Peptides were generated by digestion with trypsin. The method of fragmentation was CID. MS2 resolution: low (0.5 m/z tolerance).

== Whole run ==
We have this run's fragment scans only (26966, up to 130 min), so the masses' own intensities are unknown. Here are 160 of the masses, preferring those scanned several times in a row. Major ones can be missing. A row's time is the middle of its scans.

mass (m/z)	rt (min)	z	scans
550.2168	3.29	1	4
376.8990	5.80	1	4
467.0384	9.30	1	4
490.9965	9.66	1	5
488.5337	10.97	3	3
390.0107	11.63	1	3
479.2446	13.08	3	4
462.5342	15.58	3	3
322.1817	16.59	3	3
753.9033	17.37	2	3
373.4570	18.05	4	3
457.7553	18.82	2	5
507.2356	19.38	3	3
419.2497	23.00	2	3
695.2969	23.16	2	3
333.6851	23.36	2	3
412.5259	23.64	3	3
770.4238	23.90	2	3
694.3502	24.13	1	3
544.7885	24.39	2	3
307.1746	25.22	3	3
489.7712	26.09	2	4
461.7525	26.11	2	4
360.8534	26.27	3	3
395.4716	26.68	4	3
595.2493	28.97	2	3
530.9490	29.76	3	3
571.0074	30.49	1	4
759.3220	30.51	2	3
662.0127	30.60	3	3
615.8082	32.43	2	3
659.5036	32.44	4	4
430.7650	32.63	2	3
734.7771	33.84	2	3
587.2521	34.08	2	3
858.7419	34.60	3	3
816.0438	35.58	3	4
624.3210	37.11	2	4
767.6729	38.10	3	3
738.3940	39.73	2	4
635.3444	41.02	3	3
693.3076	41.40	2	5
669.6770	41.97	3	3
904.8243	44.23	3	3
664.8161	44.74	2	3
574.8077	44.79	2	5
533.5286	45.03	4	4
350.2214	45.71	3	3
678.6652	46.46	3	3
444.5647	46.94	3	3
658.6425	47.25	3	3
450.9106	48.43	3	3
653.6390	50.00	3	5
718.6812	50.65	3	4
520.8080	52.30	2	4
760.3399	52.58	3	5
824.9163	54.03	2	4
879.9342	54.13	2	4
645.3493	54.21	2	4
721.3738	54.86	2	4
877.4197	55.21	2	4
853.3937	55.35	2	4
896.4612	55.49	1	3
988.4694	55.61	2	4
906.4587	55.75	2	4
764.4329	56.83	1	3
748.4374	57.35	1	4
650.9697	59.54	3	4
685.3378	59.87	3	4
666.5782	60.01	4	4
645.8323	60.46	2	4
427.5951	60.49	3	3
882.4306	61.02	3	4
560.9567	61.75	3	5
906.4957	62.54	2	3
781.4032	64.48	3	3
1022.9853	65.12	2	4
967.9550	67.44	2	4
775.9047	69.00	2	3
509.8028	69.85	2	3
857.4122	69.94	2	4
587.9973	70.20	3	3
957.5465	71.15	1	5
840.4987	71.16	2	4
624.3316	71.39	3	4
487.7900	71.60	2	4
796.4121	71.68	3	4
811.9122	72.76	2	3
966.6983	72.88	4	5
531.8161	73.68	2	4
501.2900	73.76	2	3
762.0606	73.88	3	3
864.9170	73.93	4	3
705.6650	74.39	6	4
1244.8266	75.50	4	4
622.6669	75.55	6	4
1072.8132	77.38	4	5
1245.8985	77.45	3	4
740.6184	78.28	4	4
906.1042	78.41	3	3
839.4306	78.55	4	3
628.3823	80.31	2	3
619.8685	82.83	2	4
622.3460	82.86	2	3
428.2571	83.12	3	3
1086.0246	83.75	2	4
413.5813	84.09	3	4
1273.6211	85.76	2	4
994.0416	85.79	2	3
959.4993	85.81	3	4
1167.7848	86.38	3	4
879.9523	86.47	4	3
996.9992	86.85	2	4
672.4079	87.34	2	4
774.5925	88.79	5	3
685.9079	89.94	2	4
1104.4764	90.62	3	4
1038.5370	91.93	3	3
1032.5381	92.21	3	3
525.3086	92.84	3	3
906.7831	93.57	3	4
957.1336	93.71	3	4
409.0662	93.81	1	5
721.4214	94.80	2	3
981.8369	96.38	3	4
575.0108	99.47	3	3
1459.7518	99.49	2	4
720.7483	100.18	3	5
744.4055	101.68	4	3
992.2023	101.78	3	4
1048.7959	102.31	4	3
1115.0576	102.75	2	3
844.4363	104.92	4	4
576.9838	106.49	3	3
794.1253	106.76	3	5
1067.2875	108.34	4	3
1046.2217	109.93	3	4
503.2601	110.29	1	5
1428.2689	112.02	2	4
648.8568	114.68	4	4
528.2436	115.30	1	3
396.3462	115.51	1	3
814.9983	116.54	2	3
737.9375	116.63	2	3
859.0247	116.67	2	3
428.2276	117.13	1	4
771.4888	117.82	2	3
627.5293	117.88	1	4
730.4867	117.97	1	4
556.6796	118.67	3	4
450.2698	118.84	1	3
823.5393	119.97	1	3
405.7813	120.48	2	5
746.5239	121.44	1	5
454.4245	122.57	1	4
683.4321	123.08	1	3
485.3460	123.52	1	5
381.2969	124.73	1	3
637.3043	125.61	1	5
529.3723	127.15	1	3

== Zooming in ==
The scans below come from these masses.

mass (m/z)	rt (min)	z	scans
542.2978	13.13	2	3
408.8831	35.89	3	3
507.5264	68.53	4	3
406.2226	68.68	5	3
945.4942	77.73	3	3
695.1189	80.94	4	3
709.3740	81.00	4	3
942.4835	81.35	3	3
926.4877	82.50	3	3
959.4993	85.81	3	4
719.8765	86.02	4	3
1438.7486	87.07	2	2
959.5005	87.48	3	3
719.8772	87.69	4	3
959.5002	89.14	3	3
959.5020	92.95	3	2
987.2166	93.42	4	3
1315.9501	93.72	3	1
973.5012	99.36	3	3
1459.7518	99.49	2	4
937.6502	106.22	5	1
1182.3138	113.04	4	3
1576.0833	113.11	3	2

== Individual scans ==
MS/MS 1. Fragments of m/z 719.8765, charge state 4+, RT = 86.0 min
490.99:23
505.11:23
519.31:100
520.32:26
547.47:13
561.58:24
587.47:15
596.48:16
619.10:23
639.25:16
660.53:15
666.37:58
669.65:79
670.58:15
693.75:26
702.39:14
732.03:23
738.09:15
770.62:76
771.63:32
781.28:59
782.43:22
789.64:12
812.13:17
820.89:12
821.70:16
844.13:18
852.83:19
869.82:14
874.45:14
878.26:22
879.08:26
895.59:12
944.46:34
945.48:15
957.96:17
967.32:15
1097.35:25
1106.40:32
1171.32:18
Assignments: 519.31 (y4), 666.37 (y5), 781.28 (y6), 944.46 (y7), 587.47 (y9++), 770.62 (y12++), 820.89 (y13++), 895.59 (b8), 505.11 (b9++), 561.58 (b10++), 619.10 (b11++), 669.65 (b12++), 852.83 (b15++), 967.32 (b17++), 1106.40 (b19++), 738.09 (b19+++), 660.53 (b12-H2O++), 1097.35 (b19-H2O++), 812.13 (y13-H2O++ or y20+++), 520.32 (y4 isotope), 782.43 (y6 isotope), 945.48 (y7 isotope)
ID: LLDTPIKNLLDTPVK(ac)TQYDFPSC(cam)R (confidence 0.90)

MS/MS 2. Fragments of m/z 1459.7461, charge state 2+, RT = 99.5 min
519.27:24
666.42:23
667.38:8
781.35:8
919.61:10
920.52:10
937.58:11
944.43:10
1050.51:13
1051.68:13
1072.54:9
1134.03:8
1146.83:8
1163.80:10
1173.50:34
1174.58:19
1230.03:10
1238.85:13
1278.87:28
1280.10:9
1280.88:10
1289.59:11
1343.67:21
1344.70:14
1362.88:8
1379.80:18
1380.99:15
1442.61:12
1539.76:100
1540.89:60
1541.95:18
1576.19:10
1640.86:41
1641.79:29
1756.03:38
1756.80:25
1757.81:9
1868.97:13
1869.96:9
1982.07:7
Against scan 1, this peptide measures about 42.00 Da heavier. Recurring here: that scan's y4, y5, y6 and y7. Moved by the same mass: that scan's b8 to 937.58.
Assignments: 519.27 (y4), 666.42 (y5), 781.35 (y6), 944.43 (y7), 1072.54 (y8), 1173.50 (y9), 1343.67 (y10), 1442.61 (y11), 1539.76 (y12), 1640.86 (y13), 1756.03 (y14), 1868.97 (y15), 1982.07 (y16), 1134.03 (y18++), 1238.85 (y20++), 937.58 (b8), 1050.51 (b9), 1163.80 (b10), 1278.87 (b11), 1379.80 (b12), 919.61 (b8-H2O), 920.52 (b8-NH3), 1146.83 (b10-NH3), 1362.88 (b12-NH3), 667.38 (y5 isotope), 1174.58 (y9 isotope), 1344.70 (y10 isotope), 1380.99 (b12 isotope), 1540.89 (y12 isotope), 1641.79 (y13 isotope), 1869.96 (y15 isotope)
ID: LLDTPIK(ac)NLLDTPVK(ac)TQYDFPSC(cam)R (confidence 0.85) / another sequence or form (confidence 0.15)

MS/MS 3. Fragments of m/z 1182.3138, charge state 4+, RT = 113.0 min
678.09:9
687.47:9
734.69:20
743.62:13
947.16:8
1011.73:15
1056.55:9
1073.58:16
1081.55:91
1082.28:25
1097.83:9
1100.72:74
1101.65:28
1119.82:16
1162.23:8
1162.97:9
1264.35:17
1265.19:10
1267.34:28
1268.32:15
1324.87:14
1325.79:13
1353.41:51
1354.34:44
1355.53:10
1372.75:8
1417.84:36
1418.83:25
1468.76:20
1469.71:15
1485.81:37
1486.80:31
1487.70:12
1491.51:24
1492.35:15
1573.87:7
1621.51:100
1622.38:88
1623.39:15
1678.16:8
Assignments: 1100.72 (y18++), 1267.34 (y20++), 1324.87 (y21++), 1353.41 (y22++), 1417.84 (y23++), 1491.51 (y24++), 1621.51 (y26++), 1081.55 (y26+++), 1678.16 (y27++), 1073.58 (b10), 1372.75 (b12), 1485.81 (b13), 743.62 (b13++), 947.16 (b16++), 1011.73 (b17++), 1097.83 (b19++), 1264.35 (b21++), 1056.55 (b10-NH3), 1468.76 (b13-NH3), 1469.71 (b13-NH3 isotope), 1486.80 (b13 isotope)
ID: QATEDRLTSAK(ac)ELPYFEGDFWPNVLEESIKELEQEEEER (confidence 0.85) / another sequence or form (confidence 0.15)

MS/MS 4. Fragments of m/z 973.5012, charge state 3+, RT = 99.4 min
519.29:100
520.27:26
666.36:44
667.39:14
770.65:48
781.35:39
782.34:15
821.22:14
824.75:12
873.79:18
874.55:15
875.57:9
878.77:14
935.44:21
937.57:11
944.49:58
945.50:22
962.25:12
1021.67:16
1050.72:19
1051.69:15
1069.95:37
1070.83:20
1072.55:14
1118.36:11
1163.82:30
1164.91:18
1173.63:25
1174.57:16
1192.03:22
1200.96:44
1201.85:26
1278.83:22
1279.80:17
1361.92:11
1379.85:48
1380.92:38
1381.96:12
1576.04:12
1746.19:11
The same neutral mass as scan 2, at another charge and at about the same time. Shared peaks include scan 2's b11, b12, y4, y5, y6, y7, y8 and y9.
Assignments: 519.29 (y4), 666.36 (y5), 781.35 (y6), 944.49 (y7), 1072.55 (y8), 1173.63 (y9), 770.65 (y12++), 821.22 (y13++), 878.77 (y14++), 935.44 (y15++), 937.57 (b8), 1050.72 (b9), 1163.82 (b10), 1278.83 (b11), 1379.85 (b12), 1576.04 (b14), 1746.19 (b15), 873.79 (b15++), 1069.95 (b18++), 1200.96 (b20++), 1361.92 (b12-H2O), 1118.36 (b19-H2O++), 520.27 (y4 isotope), 667.39 (y5 isotope), 782.34 (y6 isotope), 945.50 (y7 isotope), 1051.69 (b9 isotope), 1164.91 (b10 isotope), 1174.57 (y9 isotope), 1279.80 (b11 isotope), 1380.92 (b12 isotope)
ID: LLDTPIK(ac)NLLDTPVK(ac)TQYDFPSC(cam)R (confidence 0.90)

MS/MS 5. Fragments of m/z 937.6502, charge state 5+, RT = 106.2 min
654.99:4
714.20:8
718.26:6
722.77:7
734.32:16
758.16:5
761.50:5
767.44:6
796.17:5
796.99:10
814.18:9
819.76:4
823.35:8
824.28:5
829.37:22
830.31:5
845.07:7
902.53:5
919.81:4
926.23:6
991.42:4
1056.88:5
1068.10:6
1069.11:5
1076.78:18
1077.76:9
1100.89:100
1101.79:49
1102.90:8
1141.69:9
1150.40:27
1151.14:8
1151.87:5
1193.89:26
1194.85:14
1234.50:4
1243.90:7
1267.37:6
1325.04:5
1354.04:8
Against scan 3, the neutral mass is about 42.01 Da lighter. Shared peaks include scan 3's y18++ and y20++. Moved by the same mass, divided by the ion's charge: scan 3's b19++ to 1076.78.
Assignments: 1100.89 (y18++), 1193.89 (y19++), 1267.37 (y20++), 814.18 (b7), 1076.78 (b19++), 1150.40 (b20++), 829.37 (b21+++)
ID: QATEDRLTSAKELPYFEGDFWPNVLEESIKELEQEEEER (confidence 0.90)

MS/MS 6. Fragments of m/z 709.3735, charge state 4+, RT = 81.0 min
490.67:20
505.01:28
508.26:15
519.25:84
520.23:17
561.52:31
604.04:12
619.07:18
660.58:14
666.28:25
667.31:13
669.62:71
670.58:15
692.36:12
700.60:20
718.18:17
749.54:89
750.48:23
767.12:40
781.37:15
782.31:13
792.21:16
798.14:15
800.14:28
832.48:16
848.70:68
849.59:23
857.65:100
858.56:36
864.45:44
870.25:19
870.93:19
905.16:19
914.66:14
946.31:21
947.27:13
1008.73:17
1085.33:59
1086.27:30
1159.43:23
Relative to scan 1, the neutral mass is about 42.01 Da lighter. Recurring here: that scan's b9++, b10++, b11++, b12++, y4, y5 and y6. Moved by the same mass, divided by the ion's charge: scan 1's b17++ to 946.31, b19++ to 1085.33, y12++ to 749.54, y13++ to 800.14.
Assignments: 519.25 (y4), 666.28 (y5), 781.37 (y6), 749.54 (y12++), 800.14 (y13++), 857.65 (y14++), 870.25 (y22+++), 1008.73 (b9), 505.01 (b9++), 561.52 (b10++), 619.07 (b11++), 669.62 (b12++), 718.18 (b13++), 946.31 (b17++), 1085.33 (b19++), 660.58 (b12-H2O++), 520.23 (y4 isotope), 667.31 (y5 isotope)
ID: LLDTPIKNLLDTPVKTQYDFPSC(cam)R (confidence 0.99)

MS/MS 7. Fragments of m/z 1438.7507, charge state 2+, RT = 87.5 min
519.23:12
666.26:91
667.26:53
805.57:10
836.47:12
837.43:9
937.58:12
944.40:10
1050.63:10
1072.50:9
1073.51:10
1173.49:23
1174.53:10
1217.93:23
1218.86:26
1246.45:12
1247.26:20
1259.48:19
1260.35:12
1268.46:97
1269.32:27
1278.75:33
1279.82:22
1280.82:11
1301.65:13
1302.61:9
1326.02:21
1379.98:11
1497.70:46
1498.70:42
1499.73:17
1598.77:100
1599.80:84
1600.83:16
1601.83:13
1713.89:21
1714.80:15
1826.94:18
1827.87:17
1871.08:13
The same neutral mass as scan 1, in a different charge state, but 2 min later. A modification may sit on another residue here, which would move the fragments between the two sites. Shared peaks include scan 1's y4, y5 and y7.
Assignments: 519.23 (y4), 666.26 (y5), 944.40 (y7), 1072.50 (y8), 1173.49 (y9), 1301.65 (y10), 1497.70 (y12), 1598.77 (y13), 1713.89 (y14), 1826.94 (y15), 1217.93 (y20++), 1268.46 (y21++), 1326.02 (y22++), 937.58 (b8), 1050.63 (b9), 1278.75 (b11), 805.57 (b7-H2O), 1174.53 (y9 isotope), 1279.82 (b11 isotope), 1302.61 (y10 isotope), 1498.70 (y12 isotope), 1599.80 (y13 isotope), 1714.80 (y14 isotope), 1827.87 (y15 isotope)
ID: LLDTPIK(ac)NLLDTPVKTQYDFPSC(cam)R (confidence 0.98)

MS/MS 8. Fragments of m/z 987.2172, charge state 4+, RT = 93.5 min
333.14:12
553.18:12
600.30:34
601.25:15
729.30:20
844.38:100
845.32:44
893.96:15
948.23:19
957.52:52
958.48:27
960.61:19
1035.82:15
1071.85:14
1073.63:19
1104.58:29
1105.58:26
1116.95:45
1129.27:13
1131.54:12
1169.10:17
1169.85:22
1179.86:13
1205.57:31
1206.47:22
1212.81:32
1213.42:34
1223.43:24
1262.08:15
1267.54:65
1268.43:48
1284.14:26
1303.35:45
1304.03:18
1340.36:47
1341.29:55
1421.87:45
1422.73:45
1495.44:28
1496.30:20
Assignments: 333.14 (y2), 600.30 (y5), 729.30 (y6), 844.38 (y7), 957.52 (y8), 1104.58 (y9), 1267.54 (y10), 1071.85 (y18++), 1129.27 (y19++), 1179.86 (y20++), 1223.43 (y21++), 1303.35 (y22++), 1131.54 (y29+++), 1169.10 (y30+++), 1212.81 (y31+++), 960.61 (b16++), 1340.36 (b23++), 1421.87 (b24++), 948.23 (b24+++), 1495.44 (b25++), 1205.57 (b31+++), 893.96 (b23+++ or b15-H2O++), 601.25 (y5 isotope), 845.32 (y7 isotope), 958.48 (y8 isotope), 1268.43 (y10 isotope)
ID: YFMLNKPQGYVC(cam)STDDPDHPTVLYFLDEPVAWK (confidence 0.99)

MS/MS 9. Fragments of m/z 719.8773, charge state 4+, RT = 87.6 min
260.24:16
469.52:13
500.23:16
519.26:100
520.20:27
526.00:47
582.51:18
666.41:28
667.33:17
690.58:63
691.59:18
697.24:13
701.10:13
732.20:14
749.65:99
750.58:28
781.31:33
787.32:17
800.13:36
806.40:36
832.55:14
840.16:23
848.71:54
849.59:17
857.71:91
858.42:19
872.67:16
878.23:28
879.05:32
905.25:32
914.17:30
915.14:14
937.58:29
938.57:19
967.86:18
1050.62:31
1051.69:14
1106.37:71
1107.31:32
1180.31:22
The same precursor as scan 1, but 2 min later. A modification may sit on another residue here, which would move the fragments between the two sites. The peaks in common include scan 1's b19++, y4, y5 and y6.
Assignments: 519.26 (y4), 260.24 (y4++), 666.41 (y5), 781.31 (y6), 701.10 (y11++), 749.65 (y12++), 500.23 (y12+++), 800.13 (y13++), 857.71 (y14++), 914.17 (y15++), 937.58 (b8), 469.52 (b8++), 1050.62 (b9), 526.00 (b9++), 582.51 (b10++), 690.58 (b12++), 1106.37 (b19++), 520.20 (y4 isotope), 938.57 (b8 isotope), 1051.69 (b9 isotope)
ID: LLDTPIK(ac)NLLDTPVKTQYDFPSC(cam)R (confidence 0.85) / another sequence or form (confidence 0.15)

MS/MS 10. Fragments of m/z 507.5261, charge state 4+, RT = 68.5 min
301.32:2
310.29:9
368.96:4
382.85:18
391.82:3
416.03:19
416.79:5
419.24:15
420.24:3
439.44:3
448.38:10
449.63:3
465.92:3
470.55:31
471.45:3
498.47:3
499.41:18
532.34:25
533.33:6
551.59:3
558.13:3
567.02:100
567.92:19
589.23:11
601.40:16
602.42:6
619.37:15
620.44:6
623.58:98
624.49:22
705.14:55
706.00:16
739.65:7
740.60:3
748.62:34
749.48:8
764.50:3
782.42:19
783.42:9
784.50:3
Assignments: 465.92 (y7++), 567.02 (y9++), 623.58 (y10++), 705.14 (y11++), 470.55 (y11+++), 748.62 (y12++), 499.41 (y12+++), 419.24 (b3), 532.34 (b4), 619.37 (b5), 310.29 (b5++), 782.42 (b6), 391.82 (b6++), 448.38 (b7++), 601.40 (b5-H2O), 764.50 (b6-H2O), 420.24 (b3 isotope), 533.33 (b4 isotope), 620.44 (b5 isotope), 783.42 (b6 isotope)
ID: RVYISYLDSVHFFRPK (confidence 0.99)

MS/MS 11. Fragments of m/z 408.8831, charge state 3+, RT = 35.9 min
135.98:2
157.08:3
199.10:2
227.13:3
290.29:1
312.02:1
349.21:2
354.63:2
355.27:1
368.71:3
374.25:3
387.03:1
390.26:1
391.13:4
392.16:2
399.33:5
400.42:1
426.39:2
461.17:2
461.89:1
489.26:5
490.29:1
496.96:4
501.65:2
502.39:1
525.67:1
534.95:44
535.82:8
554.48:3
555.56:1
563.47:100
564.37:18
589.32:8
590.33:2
Assignments: 374.25 (y3), 489.26 (y4), 534.95 (y8++), 563.47 (y9++), 157.08 (b2), 368.71 (b6++), 589.32 (b5-H2O), 490.29 (y4 isotope)
ID: VGFRFEDGK(ac)K (confidence 0.85) / VGFRFEDGKK(ac) (confidence 0.10)
Too few site-determining ions to place the modification firmly.

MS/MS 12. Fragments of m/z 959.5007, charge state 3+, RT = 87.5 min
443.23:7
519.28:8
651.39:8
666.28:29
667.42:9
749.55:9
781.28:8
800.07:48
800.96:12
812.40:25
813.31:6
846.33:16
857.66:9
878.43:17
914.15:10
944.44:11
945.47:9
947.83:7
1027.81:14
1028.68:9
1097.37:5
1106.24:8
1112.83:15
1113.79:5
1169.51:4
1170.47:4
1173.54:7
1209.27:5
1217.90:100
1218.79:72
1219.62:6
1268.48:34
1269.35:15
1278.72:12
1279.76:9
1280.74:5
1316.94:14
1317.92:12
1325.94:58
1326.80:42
The same neutral mass as scan 9, at another charge and at about the same time. Recurring here: scan 9's b19++, y4, y5, y6, y12++, y13++, y14++ and y15++.
Assignments: 519.28 (y4), 666.28 (y5), 781.28 (y6), 944.44 (y7), 1173.54 (y9), 651.39 (y10++), 749.55 (y12++), 800.07 (y13++), 857.66 (y14++), 914.15 (y15++), 1027.81 (y17++), 1112.83 (y18++), 1169.51 (y19++), 1217.90 (y20++), 812.40 (y20+++), 1268.48 (y21++), 1325.94 (y22++), 443.23 (b4), 1278.72 (b11), 1106.24 (b19++), 1316.94 (y22-H2O++), 667.42 (y5 isotope), 945.47 (y7 isotope), 1279.76 (b11 isotope)
ID: LLDTPIK(ac)NLLDTPVKTQYDFPSC(cam)R (confidence 0.99)

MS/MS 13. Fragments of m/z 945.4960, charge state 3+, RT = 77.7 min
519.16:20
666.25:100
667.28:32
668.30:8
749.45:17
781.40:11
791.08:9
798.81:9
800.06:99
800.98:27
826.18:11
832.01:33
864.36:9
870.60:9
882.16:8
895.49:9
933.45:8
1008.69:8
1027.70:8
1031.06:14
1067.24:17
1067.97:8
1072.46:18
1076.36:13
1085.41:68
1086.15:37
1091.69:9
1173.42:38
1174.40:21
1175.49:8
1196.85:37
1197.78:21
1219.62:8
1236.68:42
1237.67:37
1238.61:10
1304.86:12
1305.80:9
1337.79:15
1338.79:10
The same neutral mass as scan 6, at another charge, but 3 min earlier. The peaks in common include that scan's b9, b19++, y4, y5, y12++ and y13++.
Assignments: 519.16 (y4), 666.25 (y5), 1072.46 (y8), 1173.42 (y9), 749.45 (y12++), 800.06 (y13++), 1091.69 (y18++), 1196.85 (y20++), 1304.86 (y22++), 781.40 (b7), 895.49 (b8), 1008.69 (b9), 1236.68 (b11), 1337.79 (b12), 882.16 (b16++), 1085.41 (b19++), 791.08 (y13-H2O++), 1219.62 (b11-NH3), 667.28 (y5 isotope), 1174.40 (y9 isotope), 1237.67 (b11 isotope), 1338.79 (b12 isotope)
ID: LLDTPIKNLLDTPVKTQYDFPSC(cam)R (confidence 0.99)

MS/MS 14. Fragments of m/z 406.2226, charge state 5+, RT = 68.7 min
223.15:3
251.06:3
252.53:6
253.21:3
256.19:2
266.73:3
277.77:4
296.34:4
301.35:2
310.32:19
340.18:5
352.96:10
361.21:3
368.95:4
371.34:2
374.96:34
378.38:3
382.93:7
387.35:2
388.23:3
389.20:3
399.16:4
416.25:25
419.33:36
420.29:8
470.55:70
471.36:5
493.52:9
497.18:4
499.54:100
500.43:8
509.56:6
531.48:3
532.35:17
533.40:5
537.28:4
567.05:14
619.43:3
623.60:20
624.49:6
The same neutral mass as scan 10, at another charge and at about the same time. Recurring here: that scan's b3, b4, b5, b5++, y9++, y10++, y11+++ and y12+++.
Assignments: 567.05 (y9++), 623.60 (y10++), 470.55 (y11+++), 499.54 (y12+++), 256.19 (b2), 419.33 (b3), 532.35 (b4), 619.43 (b5), 310.32 (b5++), 416.25 (y6++ or y10+++), 420.29 (b3 isotope), 533.40 (b4 isotope)
ID: RVYISYLDSVHFFRPK (confidence 0.99)

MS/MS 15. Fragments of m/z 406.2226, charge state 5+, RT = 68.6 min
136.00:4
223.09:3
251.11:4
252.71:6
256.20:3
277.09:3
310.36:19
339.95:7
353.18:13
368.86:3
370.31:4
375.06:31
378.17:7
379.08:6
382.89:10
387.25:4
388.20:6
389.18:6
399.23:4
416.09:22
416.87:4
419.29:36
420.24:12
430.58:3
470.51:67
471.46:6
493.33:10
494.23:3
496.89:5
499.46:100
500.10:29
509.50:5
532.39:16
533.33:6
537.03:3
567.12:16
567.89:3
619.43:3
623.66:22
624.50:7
Same precursor as scan 14 and at about the same time. Shared peaks include scan 14's b3, b4, b5, b5++, y9++, y10++, y11+++ and y12+++.
Assignments: 509.50 (y8++), 567.12 (y9++), 623.66 (y10++), 470.51 (y11+++), 499.46 (y12+++), 256.20 (b2), 419.29 (b3), 532.39 (b4), 619.43 (b5), 310.36 (b5++), 416.09 (y10+++ or y6++), 136.00 (Imm-Y), 420.24 (b3 isotope), 533.33 (b4 isotope)
ID: RVYISYLDSVHFFRPK (confidence 0.99)

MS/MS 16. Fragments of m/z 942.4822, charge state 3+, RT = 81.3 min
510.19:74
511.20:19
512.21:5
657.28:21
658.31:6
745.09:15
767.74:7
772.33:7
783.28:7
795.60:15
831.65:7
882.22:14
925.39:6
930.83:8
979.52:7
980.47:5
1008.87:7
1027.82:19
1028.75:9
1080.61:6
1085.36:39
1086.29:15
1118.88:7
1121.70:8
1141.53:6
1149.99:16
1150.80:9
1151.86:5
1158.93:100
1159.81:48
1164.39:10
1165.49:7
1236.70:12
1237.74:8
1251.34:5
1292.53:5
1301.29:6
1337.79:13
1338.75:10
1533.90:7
Assignments: 510.19 (y4), 657.28 (y5), 772.33 (y6), 1164.39 (y9), 1292.53 (y10), 745.09 (y12++), 795.60 (y13++), 1121.70 (b10), 1236.70 (b11), 1337.79 (b12), 1533.90 (b14), 767.74 (b14++), 831.65 (b15++), 882.22 (b16++), 1027.82 (b18++), 1085.36 (b19++), 1158.93 (b20++), 1149.99 (b20-H2O++ or b20-NH3++), 511.20 (y4 isotope), 658.31 (y5 isotope), 1165.49 (y9 isotope), 1237.74 (b11 isotope), 1338.75 (b12 isotope)
ID: LLDTPIKNLLDTPVKTQYDFPSC(triox)R (confidence 0.35) / another sequence or form (confidence 0.65)

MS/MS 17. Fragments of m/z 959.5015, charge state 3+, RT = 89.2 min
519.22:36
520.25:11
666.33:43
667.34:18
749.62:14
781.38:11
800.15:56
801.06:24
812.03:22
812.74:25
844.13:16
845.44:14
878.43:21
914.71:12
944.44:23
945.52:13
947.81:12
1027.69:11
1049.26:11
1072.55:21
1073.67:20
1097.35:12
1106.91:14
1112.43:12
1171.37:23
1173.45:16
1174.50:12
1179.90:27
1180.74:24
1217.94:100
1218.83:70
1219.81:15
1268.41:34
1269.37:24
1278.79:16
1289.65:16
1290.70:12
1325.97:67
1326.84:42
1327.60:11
The same precursor as scan 12, but 2 min later. The peaks in common include that scan's y7, y9, y12++, y13++, y17++, y20++, y21++ and y22++.
Assignments: 519.22 (y4), 666.33 (y5), 781.38 (y6), 944.44 (y7), 1072.55 (y8), 1173.45 (y9), 749.62 (y12++), 800.15 (y13++), 1027.69 (y17++), 1217.94 (y20++), 1268.41 (y21++), 1325.97 (y22++), 1278.79 (b11), 1179.90 (b20++), 1097.35 (b19-H2O++), 520.25 (y4 isotope), 667.34 (y5 isotope), 945.52 (y7 isotope), 1174.50 (y9 isotope)
ID: LLDTPIK(ac)NLLDTPVKTQYDFPSC(cam)R (confidence 0.95) / LLDTPIKNLLDTPVK(ac)TQYDFPSC(cam)R (confidence 0.05)
Too few site-determining ions to place the modification firmly.

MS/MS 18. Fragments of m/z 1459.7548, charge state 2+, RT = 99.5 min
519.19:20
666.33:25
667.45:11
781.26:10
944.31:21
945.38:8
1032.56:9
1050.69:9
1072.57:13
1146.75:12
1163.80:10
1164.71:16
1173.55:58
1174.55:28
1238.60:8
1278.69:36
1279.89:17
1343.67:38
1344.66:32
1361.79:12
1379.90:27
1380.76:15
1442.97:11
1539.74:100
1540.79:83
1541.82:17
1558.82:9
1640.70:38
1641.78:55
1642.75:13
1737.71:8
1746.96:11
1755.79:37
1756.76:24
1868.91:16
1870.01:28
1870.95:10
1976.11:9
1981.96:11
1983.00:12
The same neutral mass as scan 4, at another charge and at about the same time. Shared peaks include scan 4's b11, b12, y4, y5, y6, y7, y8 and y9.
Assignments: 519.19 (y4), 666.33 (y5), 781.26 (y6), 944.31 (y7), 1072.57 (y8), 1173.55 (y9), 1343.67 (y10), 1442.97 (y11), 1539.74 (y12), 1640.70 (y13), 1755.79 (y14), 1868.91 (y15), 1981.96 (y16), 1238.60 (y20++), 1050.69 (b9), 1163.80 (b10), 1278.69 (b11), 1379.90 (b12), 1737.71 (y14-H2O), 1032.56 (b9-H2O), 1146.75 (b10-NH3), 1361.79 (b12-H2O), 1558.82 (b14-NH3), 667.45 (y5 isotope), 945.38 (y7 isotope), 1174.55 (y9 isotope), 1344.66 (y10 isotope), 1380.76 (b12 isotope), 1540.79 (y12 isotope), 1756.76 (y14 isotope), 1983.00 (y16 isotope)
ID: LLDTPIK(ac)NLLDTPVK(ac)TQYDFPSC(cam)R (confidence 0.90)

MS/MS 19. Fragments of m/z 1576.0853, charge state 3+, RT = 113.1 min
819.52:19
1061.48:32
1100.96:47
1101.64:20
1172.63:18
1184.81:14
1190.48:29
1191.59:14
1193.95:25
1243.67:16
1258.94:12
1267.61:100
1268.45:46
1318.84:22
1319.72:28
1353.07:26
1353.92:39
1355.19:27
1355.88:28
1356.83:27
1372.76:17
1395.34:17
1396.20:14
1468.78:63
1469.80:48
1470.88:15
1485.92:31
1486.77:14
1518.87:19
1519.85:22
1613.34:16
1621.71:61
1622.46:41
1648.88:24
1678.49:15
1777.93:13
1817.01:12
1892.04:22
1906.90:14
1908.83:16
The same neutral mass as scan 3, at another charge and at about the same time. Recurring here: that scan's b12, b13, y18++, y20++, y22++ and y26++.
Assignments: 819.52 (y6), 1061.48 (y8), 1190.48 (y9), 1318.84 (y10), 1518.87 (y12), 1100.96 (y18++), 1193.95 (y19++), 1267.61 (y20++), 1353.07 (y22++), 1621.71 (y26++), 1243.67 (b11), 1372.76 (b12), 1485.92 (b13), 1172.63 (y9-H2O), 1184.81 (y19-H2O++), 1355.88 (b12-NH3), 1468.78 (b13-NH3), 1191.59 (y9 isotope), 1356.83 (b12-NH3 isotope), 1469.80 (b13-NH3 isotope), 1486.77 (b13 isotope)
ID: QATEDRLTSAK(ac)ELPYFEGDFWPNVLEESIKELEQEEEER (confidence 0.85) / another sequence or form (confidence 0.15)

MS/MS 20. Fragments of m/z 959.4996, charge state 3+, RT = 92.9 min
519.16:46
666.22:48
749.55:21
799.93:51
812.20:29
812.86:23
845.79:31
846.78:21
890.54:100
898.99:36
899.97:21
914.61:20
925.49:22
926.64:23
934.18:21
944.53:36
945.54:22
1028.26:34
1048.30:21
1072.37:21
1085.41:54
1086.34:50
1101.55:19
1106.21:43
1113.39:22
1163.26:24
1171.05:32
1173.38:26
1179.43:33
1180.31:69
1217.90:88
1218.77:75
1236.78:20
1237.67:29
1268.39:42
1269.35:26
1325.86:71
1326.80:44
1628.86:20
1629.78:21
Same neutral mass as scan 1, in a different charge state, but 7 min later. A modification may sit on another residue here, which would move the fragments between the two sites. The peaks in common include that scan's b19++, y4, y5 and y7.
Assignments: 519.16 (y4), 666.22 (y5), 944.53 (y7), 1072.37 (y8), 1173.38 (y9), 749.55 (y12++), 799.93 (y13++), 1217.90 (y20++), 812.20 (y20+++), 1268.39 (y21++), 845.79 (y21+++), 1325.86 (y22++), 1048.30 (b18++), 1106.21 (b19++), 1179.43 (b20++), 945.54 (y7 isotope)
ID: LLDTPIK(ac)NLLDTPVKTQYDFPSC(cam)R (confidence 0.80) / LLDTPIKNLLDTPVK(ac)TQYDFPSC(cam)R (confidence 0.15)
Too few site-determining ions to place the modification firmly.

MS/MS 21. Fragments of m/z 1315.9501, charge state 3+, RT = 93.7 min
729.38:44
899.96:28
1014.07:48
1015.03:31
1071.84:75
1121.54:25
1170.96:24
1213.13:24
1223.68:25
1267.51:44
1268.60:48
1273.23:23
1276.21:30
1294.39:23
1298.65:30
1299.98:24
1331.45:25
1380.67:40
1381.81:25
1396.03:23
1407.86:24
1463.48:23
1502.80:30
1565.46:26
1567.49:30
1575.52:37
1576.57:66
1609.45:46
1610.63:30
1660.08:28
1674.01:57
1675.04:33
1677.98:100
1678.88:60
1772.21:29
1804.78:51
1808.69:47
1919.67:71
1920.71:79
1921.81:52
The same neutral mass as scan 8, in a different charge state and at about the same time. Recurring here: that scan's y6, y10 and y18++.
Assignments: 729.38 (y6), 1267.51 (y10), 1380.67 (y11), 1677.98 (y14), 1014.07 (y17++), 1071.84 (y18++), 1575.52 (y27++), 1804.78 (b15), 1919.67 (b16), 1609.45 (b27++), 1674.01 (b28++), 1772.21 (b30++), 1170.96 (y20-H2O++ or y20-NH3++), 1294.39 (y22-H2O++ or y22-NH3++), 1331.45 (b23-H2O++ or b23-NH3++), 1381.81 (y11 isotope), 1678.88 (y14 isotope), 1920.71 (b16 isotope)
ID: YFMLNKPQGYVC(cam)STDDPDHPTVLYFLDEPVAWK (confidence 0.90)

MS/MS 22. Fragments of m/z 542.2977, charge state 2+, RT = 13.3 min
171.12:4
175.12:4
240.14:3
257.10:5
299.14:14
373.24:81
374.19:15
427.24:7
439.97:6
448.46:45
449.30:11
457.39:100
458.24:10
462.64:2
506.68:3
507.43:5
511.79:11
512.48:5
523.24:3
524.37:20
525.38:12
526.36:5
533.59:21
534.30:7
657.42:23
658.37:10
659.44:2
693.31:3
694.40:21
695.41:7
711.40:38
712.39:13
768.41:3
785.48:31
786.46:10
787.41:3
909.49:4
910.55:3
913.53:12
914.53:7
Assignments: 175.12 (y1), 373.24 (y3), 657.42 (y5), 785.48 (y6), 913.53 (y7), 457.39 (y7++), 171.12 (b2), 299.14 (b3), 427.24 (b4), 711.40 (b6), 909.49 (b8), 768.41 (y6-NH3), 448.46 (y7-H2O++), 523.24 (b5-H2O), 693.31 (b6-H2O), 694.40 (b6-NH3), 533.59 (precursor-H2O++), 374.19 (y3 isotope), 658.37 (y5 isotope), 695.41 (b6-NH3 isotope), 712.39 (b6 isotope), 786.46 (y6 isotope), 910.55 (b8 isotope), 914.53 (y7 isotope)
ID: AVQQNK(ac)PTR (confidence 0.99)

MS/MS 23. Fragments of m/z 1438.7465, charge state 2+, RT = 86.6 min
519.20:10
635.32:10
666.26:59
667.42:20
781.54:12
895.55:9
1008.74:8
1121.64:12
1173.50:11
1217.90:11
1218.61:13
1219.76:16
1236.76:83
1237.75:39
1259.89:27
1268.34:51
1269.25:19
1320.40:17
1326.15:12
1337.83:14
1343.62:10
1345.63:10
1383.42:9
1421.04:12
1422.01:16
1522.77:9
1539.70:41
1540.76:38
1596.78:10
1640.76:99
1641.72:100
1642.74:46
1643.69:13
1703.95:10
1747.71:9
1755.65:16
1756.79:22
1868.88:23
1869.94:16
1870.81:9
The same neutral mass as scan 1, in a different charge state. The peaks in common include scan 1's b8, y4 and y5.
Assignments: 519.20 (y4), 666.26 (y5), 1173.50 (y9), 1343.62 (y10), 1539.70 (y12), 1640.76 (y13), 1755.65 (y14), 1868.88 (y15), 1217.90 (y20++), 1268.34 (y21++), 1326.15 (y22++), 781.54 (b7), 895.55 (b8), 1008.74 (b9), 1121.64 (b10), 1236.76 (b11), 1337.83 (b12), 1703.95 (b15), 1522.77 (y12-NH3), 635.32 (b6-H2O), 1218.61 (b11-H2O), 1219.76 (b11-NH3), 667.42 (y5 isotope), 1237.75 (b11 isotope), 1540.76 (y12 isotope), 1641.72 (y13 isotope), 1756.79 (y14 isotope), 1869.94 (y15 isotope)
ID: LLDTPIKNLLDTPVK(ac)TQYDFPSC(cam)R (confidence 0.99)

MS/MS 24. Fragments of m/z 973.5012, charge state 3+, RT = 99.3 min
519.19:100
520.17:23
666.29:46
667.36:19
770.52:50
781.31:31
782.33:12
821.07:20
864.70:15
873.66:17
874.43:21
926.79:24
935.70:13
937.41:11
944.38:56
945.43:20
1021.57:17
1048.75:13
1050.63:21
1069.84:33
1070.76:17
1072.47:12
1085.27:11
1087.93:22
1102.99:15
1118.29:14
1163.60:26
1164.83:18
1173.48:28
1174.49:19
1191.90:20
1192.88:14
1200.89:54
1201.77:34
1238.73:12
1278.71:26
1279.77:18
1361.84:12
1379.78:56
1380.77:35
Same precursor as scan 4 and at about the same time. Shared peaks include that scan's y4, y5, y6, y7, y8, y9, y12++ and y13++.
Assignments: 519.19 (y4), 666.29 (y5), 781.31 (y6), 944.38 (y7), 1072.47 (y8), 1173.48 (y9), 770.52 (y12++), 821.07 (y13++), 1048.75 (y17++), 1238.73 (y20++), 937.41 (b8), 1050.63 (b9), 1163.60 (b10), 1278.71 (b11), 1379.78 (b12), 873.66 (b15++), 1069.84 (b18++), 1200.89 (b20++), 864.70 (b15-H2O++), 1118.29 (b19-H2O++), 520.17 (y4 isotope), 667.36 (y5 isotope), 782.33 (y6 isotope), 945.43 (y7 isotope), 1174.49 (y9 isotope), 1279.77 (b11 isotope), 1380.77 (b12 isotope)
ID: LLDTPIK(ac)NLLDTPVK(ac)TQYDFPSC(cam)R (confidence 0.90)

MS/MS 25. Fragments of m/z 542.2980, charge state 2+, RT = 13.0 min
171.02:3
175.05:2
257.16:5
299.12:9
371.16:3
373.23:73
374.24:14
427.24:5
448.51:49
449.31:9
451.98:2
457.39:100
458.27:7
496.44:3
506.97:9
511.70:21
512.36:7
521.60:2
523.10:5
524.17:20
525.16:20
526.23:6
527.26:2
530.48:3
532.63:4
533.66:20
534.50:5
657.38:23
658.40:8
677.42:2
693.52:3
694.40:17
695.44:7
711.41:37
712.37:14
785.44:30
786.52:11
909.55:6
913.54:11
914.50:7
Same precursor as scan 22 and at about the same time. Shared peaks include that scan's b6, b8, y1, y3, y5, y6, y7 and y7++.
Assignments: 175.05 (y1), 373.23 (y3), 657.38 (y5), 785.44 (y6), 913.54 (y7), 457.39 (y7++), 506.97 (y8++), 171.02 (b2), 299.12 (b3), 427.24 (b4), 711.41 (b6), 909.55 (b8), 524.17 (b5-NH3), 693.52 (b6-H2O), 694.40 (b6-NH3), 374.24 (y3 isotope), 658.40 (y5 isotope), 695.44 (b6-NH3 isotope), 712.37 (b6 isotope), 786.52 (y6 isotope), 914.50 (y7 isotope)
ID: AVQQNK(ac)PTR (confidence 0.99)

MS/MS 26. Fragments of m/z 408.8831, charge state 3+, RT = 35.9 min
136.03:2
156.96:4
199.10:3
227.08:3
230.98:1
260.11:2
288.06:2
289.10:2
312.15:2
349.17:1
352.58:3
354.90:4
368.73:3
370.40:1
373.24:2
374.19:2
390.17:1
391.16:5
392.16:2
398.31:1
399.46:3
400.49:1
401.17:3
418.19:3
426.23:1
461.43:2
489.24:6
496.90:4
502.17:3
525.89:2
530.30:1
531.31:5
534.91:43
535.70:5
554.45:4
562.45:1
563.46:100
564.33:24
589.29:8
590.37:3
Same precursor as scan 11 and at about the same time. The peaks in common include that scan's b2, b6++, y4, y8++ and y9++.
Assignments: 489.24 (y4), 461.43 (y7++), 534.91 (y8++), 563.46 (y9++), 156.96 (b2), 368.73 (b6++), 589.29 (b5-H2O), 590.37 (b5-H2O isotope)
ID: VGFRFEDGK(ac)K (confidence 0.80) / VGFRFEDGKK(ac) (confidence 0.20)
Too few site-determining ions to place the modification firmly.

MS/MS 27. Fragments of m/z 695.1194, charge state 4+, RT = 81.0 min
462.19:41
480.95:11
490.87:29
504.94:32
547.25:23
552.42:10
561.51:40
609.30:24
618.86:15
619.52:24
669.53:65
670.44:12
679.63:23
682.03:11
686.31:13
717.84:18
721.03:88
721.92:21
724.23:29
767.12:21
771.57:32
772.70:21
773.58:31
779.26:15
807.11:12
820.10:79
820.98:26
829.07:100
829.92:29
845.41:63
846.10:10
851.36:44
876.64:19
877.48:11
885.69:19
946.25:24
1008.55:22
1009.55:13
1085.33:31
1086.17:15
Relative to scan 6, this peptide measures about 57.02 Da lighter. Recurring here: that scan's b9, b9++, b10++, b11++, b12++, b13++, b17++ and b19++. Moved by the same mass, divided by the ion's charge: that scan's y4 to 462.19, y5 to 609.30, y6 to 724.23, y12++ to 721.03, y13++ to 771.57.
Assignments: 462.19 (y4), 609.30 (y5), 724.23 (y6), 721.03 (y12++), 771.57 (y13++), 829.07 (y14++), 885.69 (y15++), 779.26 (y20+++), 851.36 (y22+++), 1008.55 (b9), 504.94 (b9++), 561.51 (b10++), 618.86 (b11++), 669.53 (b12++), 717.84 (b13++), 946.25 (b17++), 1085.33 (b19++), 1009.55 (b9 isotope)
ID: LLDTPIKNLLDTPVKTQYDFPSCR (confidence 0.99)

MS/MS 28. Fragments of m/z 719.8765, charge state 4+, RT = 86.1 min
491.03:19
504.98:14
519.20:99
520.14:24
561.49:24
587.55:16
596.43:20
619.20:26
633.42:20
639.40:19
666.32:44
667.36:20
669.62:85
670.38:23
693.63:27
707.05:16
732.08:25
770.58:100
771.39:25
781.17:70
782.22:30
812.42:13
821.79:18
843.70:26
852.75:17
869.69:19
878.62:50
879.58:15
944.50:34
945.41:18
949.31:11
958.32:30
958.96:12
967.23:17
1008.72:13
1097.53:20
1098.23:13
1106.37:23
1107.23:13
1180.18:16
The same precursor as scan 1 and at about the same time. Shared peaks include scan 1's b15++, b17++, b19++, y4, y5, y6, y7 and y12++.
Assignments: 519.20 (y4), 666.32 (y5), 781.17 (y6), 944.50 (y7), 770.58 (y12++), 878.62 (y14++), 1008.72 (b9), 504.98 (b9++), 561.49 (b10++), 669.62 (b12++), 852.75 (b15++), 967.23 (b17++), 1106.37 (b19++), 843.70 (b15-H2O++), 520.14 (y4 isotope), 667.36 (y5 isotope), 782.22 (y6 isotope), 945.41 (y7 isotope)
ID: LLDTPIKNLLDTPVK(ac)TQYDFPSC(cam)R (confidence 0.90)

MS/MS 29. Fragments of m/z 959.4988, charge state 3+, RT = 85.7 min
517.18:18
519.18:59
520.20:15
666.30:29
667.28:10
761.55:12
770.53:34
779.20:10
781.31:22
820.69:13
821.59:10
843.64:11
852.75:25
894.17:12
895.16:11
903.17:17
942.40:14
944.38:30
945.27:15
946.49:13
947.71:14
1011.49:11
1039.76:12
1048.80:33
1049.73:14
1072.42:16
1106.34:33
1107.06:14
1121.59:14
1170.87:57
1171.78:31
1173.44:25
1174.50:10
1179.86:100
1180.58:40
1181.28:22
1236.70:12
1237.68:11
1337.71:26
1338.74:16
The same neutral mass as scan 1, at another charge and at about the same time. Shared peaks include that scan's b15++, b19++, y4, y5, y6, y7 and y12++.
Assignments: 519.18 (y4), 666.30 (y5), 781.31 (y6), 944.38 (y7), 1072.42 (y8), 1173.44 (y9), 770.53 (y12++), 1121.59 (b10), 1236.70 (b11), 1337.71 (b12), 852.75 (b15++), 903.17 (b16++), 1106.34 (b19++), 1179.86 (b20++), 843.64 (b15-H2O++), 894.17 (b16-H2O++), 1170.87 (b20-H2O++), 1048.80 (b18++ or y17++), 520.20 (y4 isotope), 667.28 (y5 isotope), 945.27 (y7 isotope), 1174.50 (y9 isotope), 1237.68 (b11 isotope), 1338.74 (b12 isotope)
ID: LLDTPIKNLLDTPVK(ac)TQYDFPSC(cam)R (confidence 0.90)

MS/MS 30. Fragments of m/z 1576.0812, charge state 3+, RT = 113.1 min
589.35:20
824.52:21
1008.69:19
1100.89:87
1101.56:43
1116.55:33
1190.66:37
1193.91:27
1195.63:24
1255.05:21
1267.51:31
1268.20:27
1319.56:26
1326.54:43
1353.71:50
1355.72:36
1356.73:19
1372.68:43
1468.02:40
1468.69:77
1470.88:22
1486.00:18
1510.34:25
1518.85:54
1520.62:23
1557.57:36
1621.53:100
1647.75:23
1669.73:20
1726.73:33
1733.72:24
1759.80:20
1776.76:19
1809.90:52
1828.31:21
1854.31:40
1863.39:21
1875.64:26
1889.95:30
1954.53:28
Same neutral mass as scan 3, in a different charge state and at about the same time. Recurring here: scan 3's b12, b13, y18++, y20++ and y26++.
Assignments: 1190.66 (y9), 1518.85 (y12), 1647.75 (y13), 824.52 (y13++), 1776.76 (y14), 1889.95 (y15), 1100.89 (y18++), 1193.91 (y19++), 1267.51 (y20++), 1621.53 (y26++), 1372.68 (b12), 1486.00 (b13), 1954.53 (b33++), 1355.72 (b12-NH3), 1733.72 (y28-H2O++ or y28-NH3++), 1759.80 (y14-NH3 or b30-H2O++), 1356.73 (b12-NH3 isotope)
ID: QATEDRLTSAK(ac)ELPYFEGDFWPNVLEESIKELEQEEEER (confidence 0.90)

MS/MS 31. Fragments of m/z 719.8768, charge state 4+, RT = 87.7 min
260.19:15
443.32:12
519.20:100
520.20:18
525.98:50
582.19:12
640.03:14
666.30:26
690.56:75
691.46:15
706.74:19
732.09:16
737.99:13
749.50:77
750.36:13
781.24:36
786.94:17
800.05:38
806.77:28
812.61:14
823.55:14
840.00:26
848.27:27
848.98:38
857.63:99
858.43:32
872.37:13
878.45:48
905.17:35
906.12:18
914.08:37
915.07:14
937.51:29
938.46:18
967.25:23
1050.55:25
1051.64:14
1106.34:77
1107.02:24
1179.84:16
Same precursor as scan 1, but 2 min later. A modification may sit on another residue here, which would move the fragments between the two sites. The peaks in common include scan 1's b17++, b19++, b19+++, y4, y5 and y6.
Assignments: 519.20 (y4), 260.19 (y4++), 666.30 (y5), 781.24 (y6), 749.50 (y12++), 800.05 (y13++), 857.63 (y14++), 914.08 (y15++), 443.32 (b4), 823.55 (b7), 937.51 (b8), 1050.55 (b9), 525.98 (b9++), 582.19 (b10++), 640.03 (b11++), 690.56 (b12++), 967.25 (b17++), 1106.34 (b19++), 737.99 (b19+++), 1179.84 (b20++), 786.94 (b20+++), 848.27 (b22+++ or y14-H2O++), 520.20 (y4 isotope), 938.46 (b8 isotope), 1051.64 (b9 isotope)
ID: LLDTPIK(ac)NLLDTPVKTQYDFPSC(cam)R (confidence 0.98)

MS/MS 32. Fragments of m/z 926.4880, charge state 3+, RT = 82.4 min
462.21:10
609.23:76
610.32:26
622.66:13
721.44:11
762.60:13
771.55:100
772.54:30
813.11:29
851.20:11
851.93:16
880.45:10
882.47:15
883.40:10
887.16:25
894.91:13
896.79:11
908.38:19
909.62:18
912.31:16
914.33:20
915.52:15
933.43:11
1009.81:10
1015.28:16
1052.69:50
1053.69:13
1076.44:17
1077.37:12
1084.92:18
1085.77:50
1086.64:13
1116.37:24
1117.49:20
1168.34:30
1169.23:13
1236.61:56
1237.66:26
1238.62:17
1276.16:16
Same neutral mass as scan 27, in a different charge state. Recurring here: that scan's b19++, y4, y5, y13++ and y22+++.
Assignments: 462.21 (y4), 609.23 (y5), 887.16 (y7), 1015.28 (y8), 1116.37 (y9), 771.55 (y13++), 1168.34 (y20++), 1276.16 (y22++), 851.20 (y22+++), 1236.61 (b11), 882.47 (b16++), 1084.92 (b19++), 610.32 (y5 isotope), 1117.49 (y9 isotope), 1237.66 (b11 isotope)
ID: LLDTPIKNLLDTPVKTQYDFPSCR (confidence 0.90)

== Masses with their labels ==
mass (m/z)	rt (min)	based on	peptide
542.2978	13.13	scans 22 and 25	AVQQNK(ac)PTR
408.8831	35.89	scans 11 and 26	VGFRFEDGK(ac)K (site uncertain)
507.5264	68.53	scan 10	RVYISYLDSVHFFRPK
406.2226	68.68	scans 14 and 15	RVYISYLDSVHFFRPK
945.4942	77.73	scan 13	LLDTPIKNLLDTPVKTQYDFPSC(cam)R
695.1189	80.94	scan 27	LLDTPIKNLLDTPVKTQYDFPSCR
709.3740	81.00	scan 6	LLDTPIKNLLDTPVKTQYDFPSC(cam)R
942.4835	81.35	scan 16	LLDTPIKNLLDTPVKTQYDFPSC(triox)R (only a guess)
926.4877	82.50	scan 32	LLDTPIKNLLDTPVKTQYDFPSCR
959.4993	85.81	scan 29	LLDTPIKNLLDTPVK(ac)TQYDFPSC(cam)R
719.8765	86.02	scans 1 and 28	LLDTPIKNLLDTPVK(ac)TQYDFPSC(cam)R
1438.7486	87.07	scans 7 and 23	LLDTPIKNLLDTPVK(ac)TQYDFPSC(cam)R
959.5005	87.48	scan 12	LLDTPIK(ac)NLLDTPVKTQYDFPSC(cam)R
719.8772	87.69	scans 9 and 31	LLDTPIK(ac)NLLDTPVKTQYDFPSC(cam)R
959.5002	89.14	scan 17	LLDTPIK(ac)NLLDTPVKTQYDFPSC(cam)R (site uncertain)
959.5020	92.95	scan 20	LLDTPIK(ac)NLLDTPVKTQYDFPSC(cam)R (site uncertain)
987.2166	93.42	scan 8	YFMLNKPQGYVC(cam)STDDPDHPTVLYFLDEPVAWK
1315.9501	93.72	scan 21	YFMLNKPQGYVC(cam)STDDPDHPTVLYFLDEPVAWK
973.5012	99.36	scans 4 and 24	LLDTPIK(ac)NLLDTPVK(ac)TQYDFPSC(cam)R
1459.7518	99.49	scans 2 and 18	LLDTPIK(ac)NLLDTPVK(ac)TQYDFPSC(cam)R
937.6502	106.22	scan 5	QATEDRLTSAKELPYFEGDFWPNVLEESIKELEQEEEER
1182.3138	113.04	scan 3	QATEDRLTSAK(ac)ELPYFEGDFWPNVLEESIKELEQEEEER
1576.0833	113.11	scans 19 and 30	QATEDRLTSAK(ac)ELPYFEGDFWPNVLEESIKELEQEEEER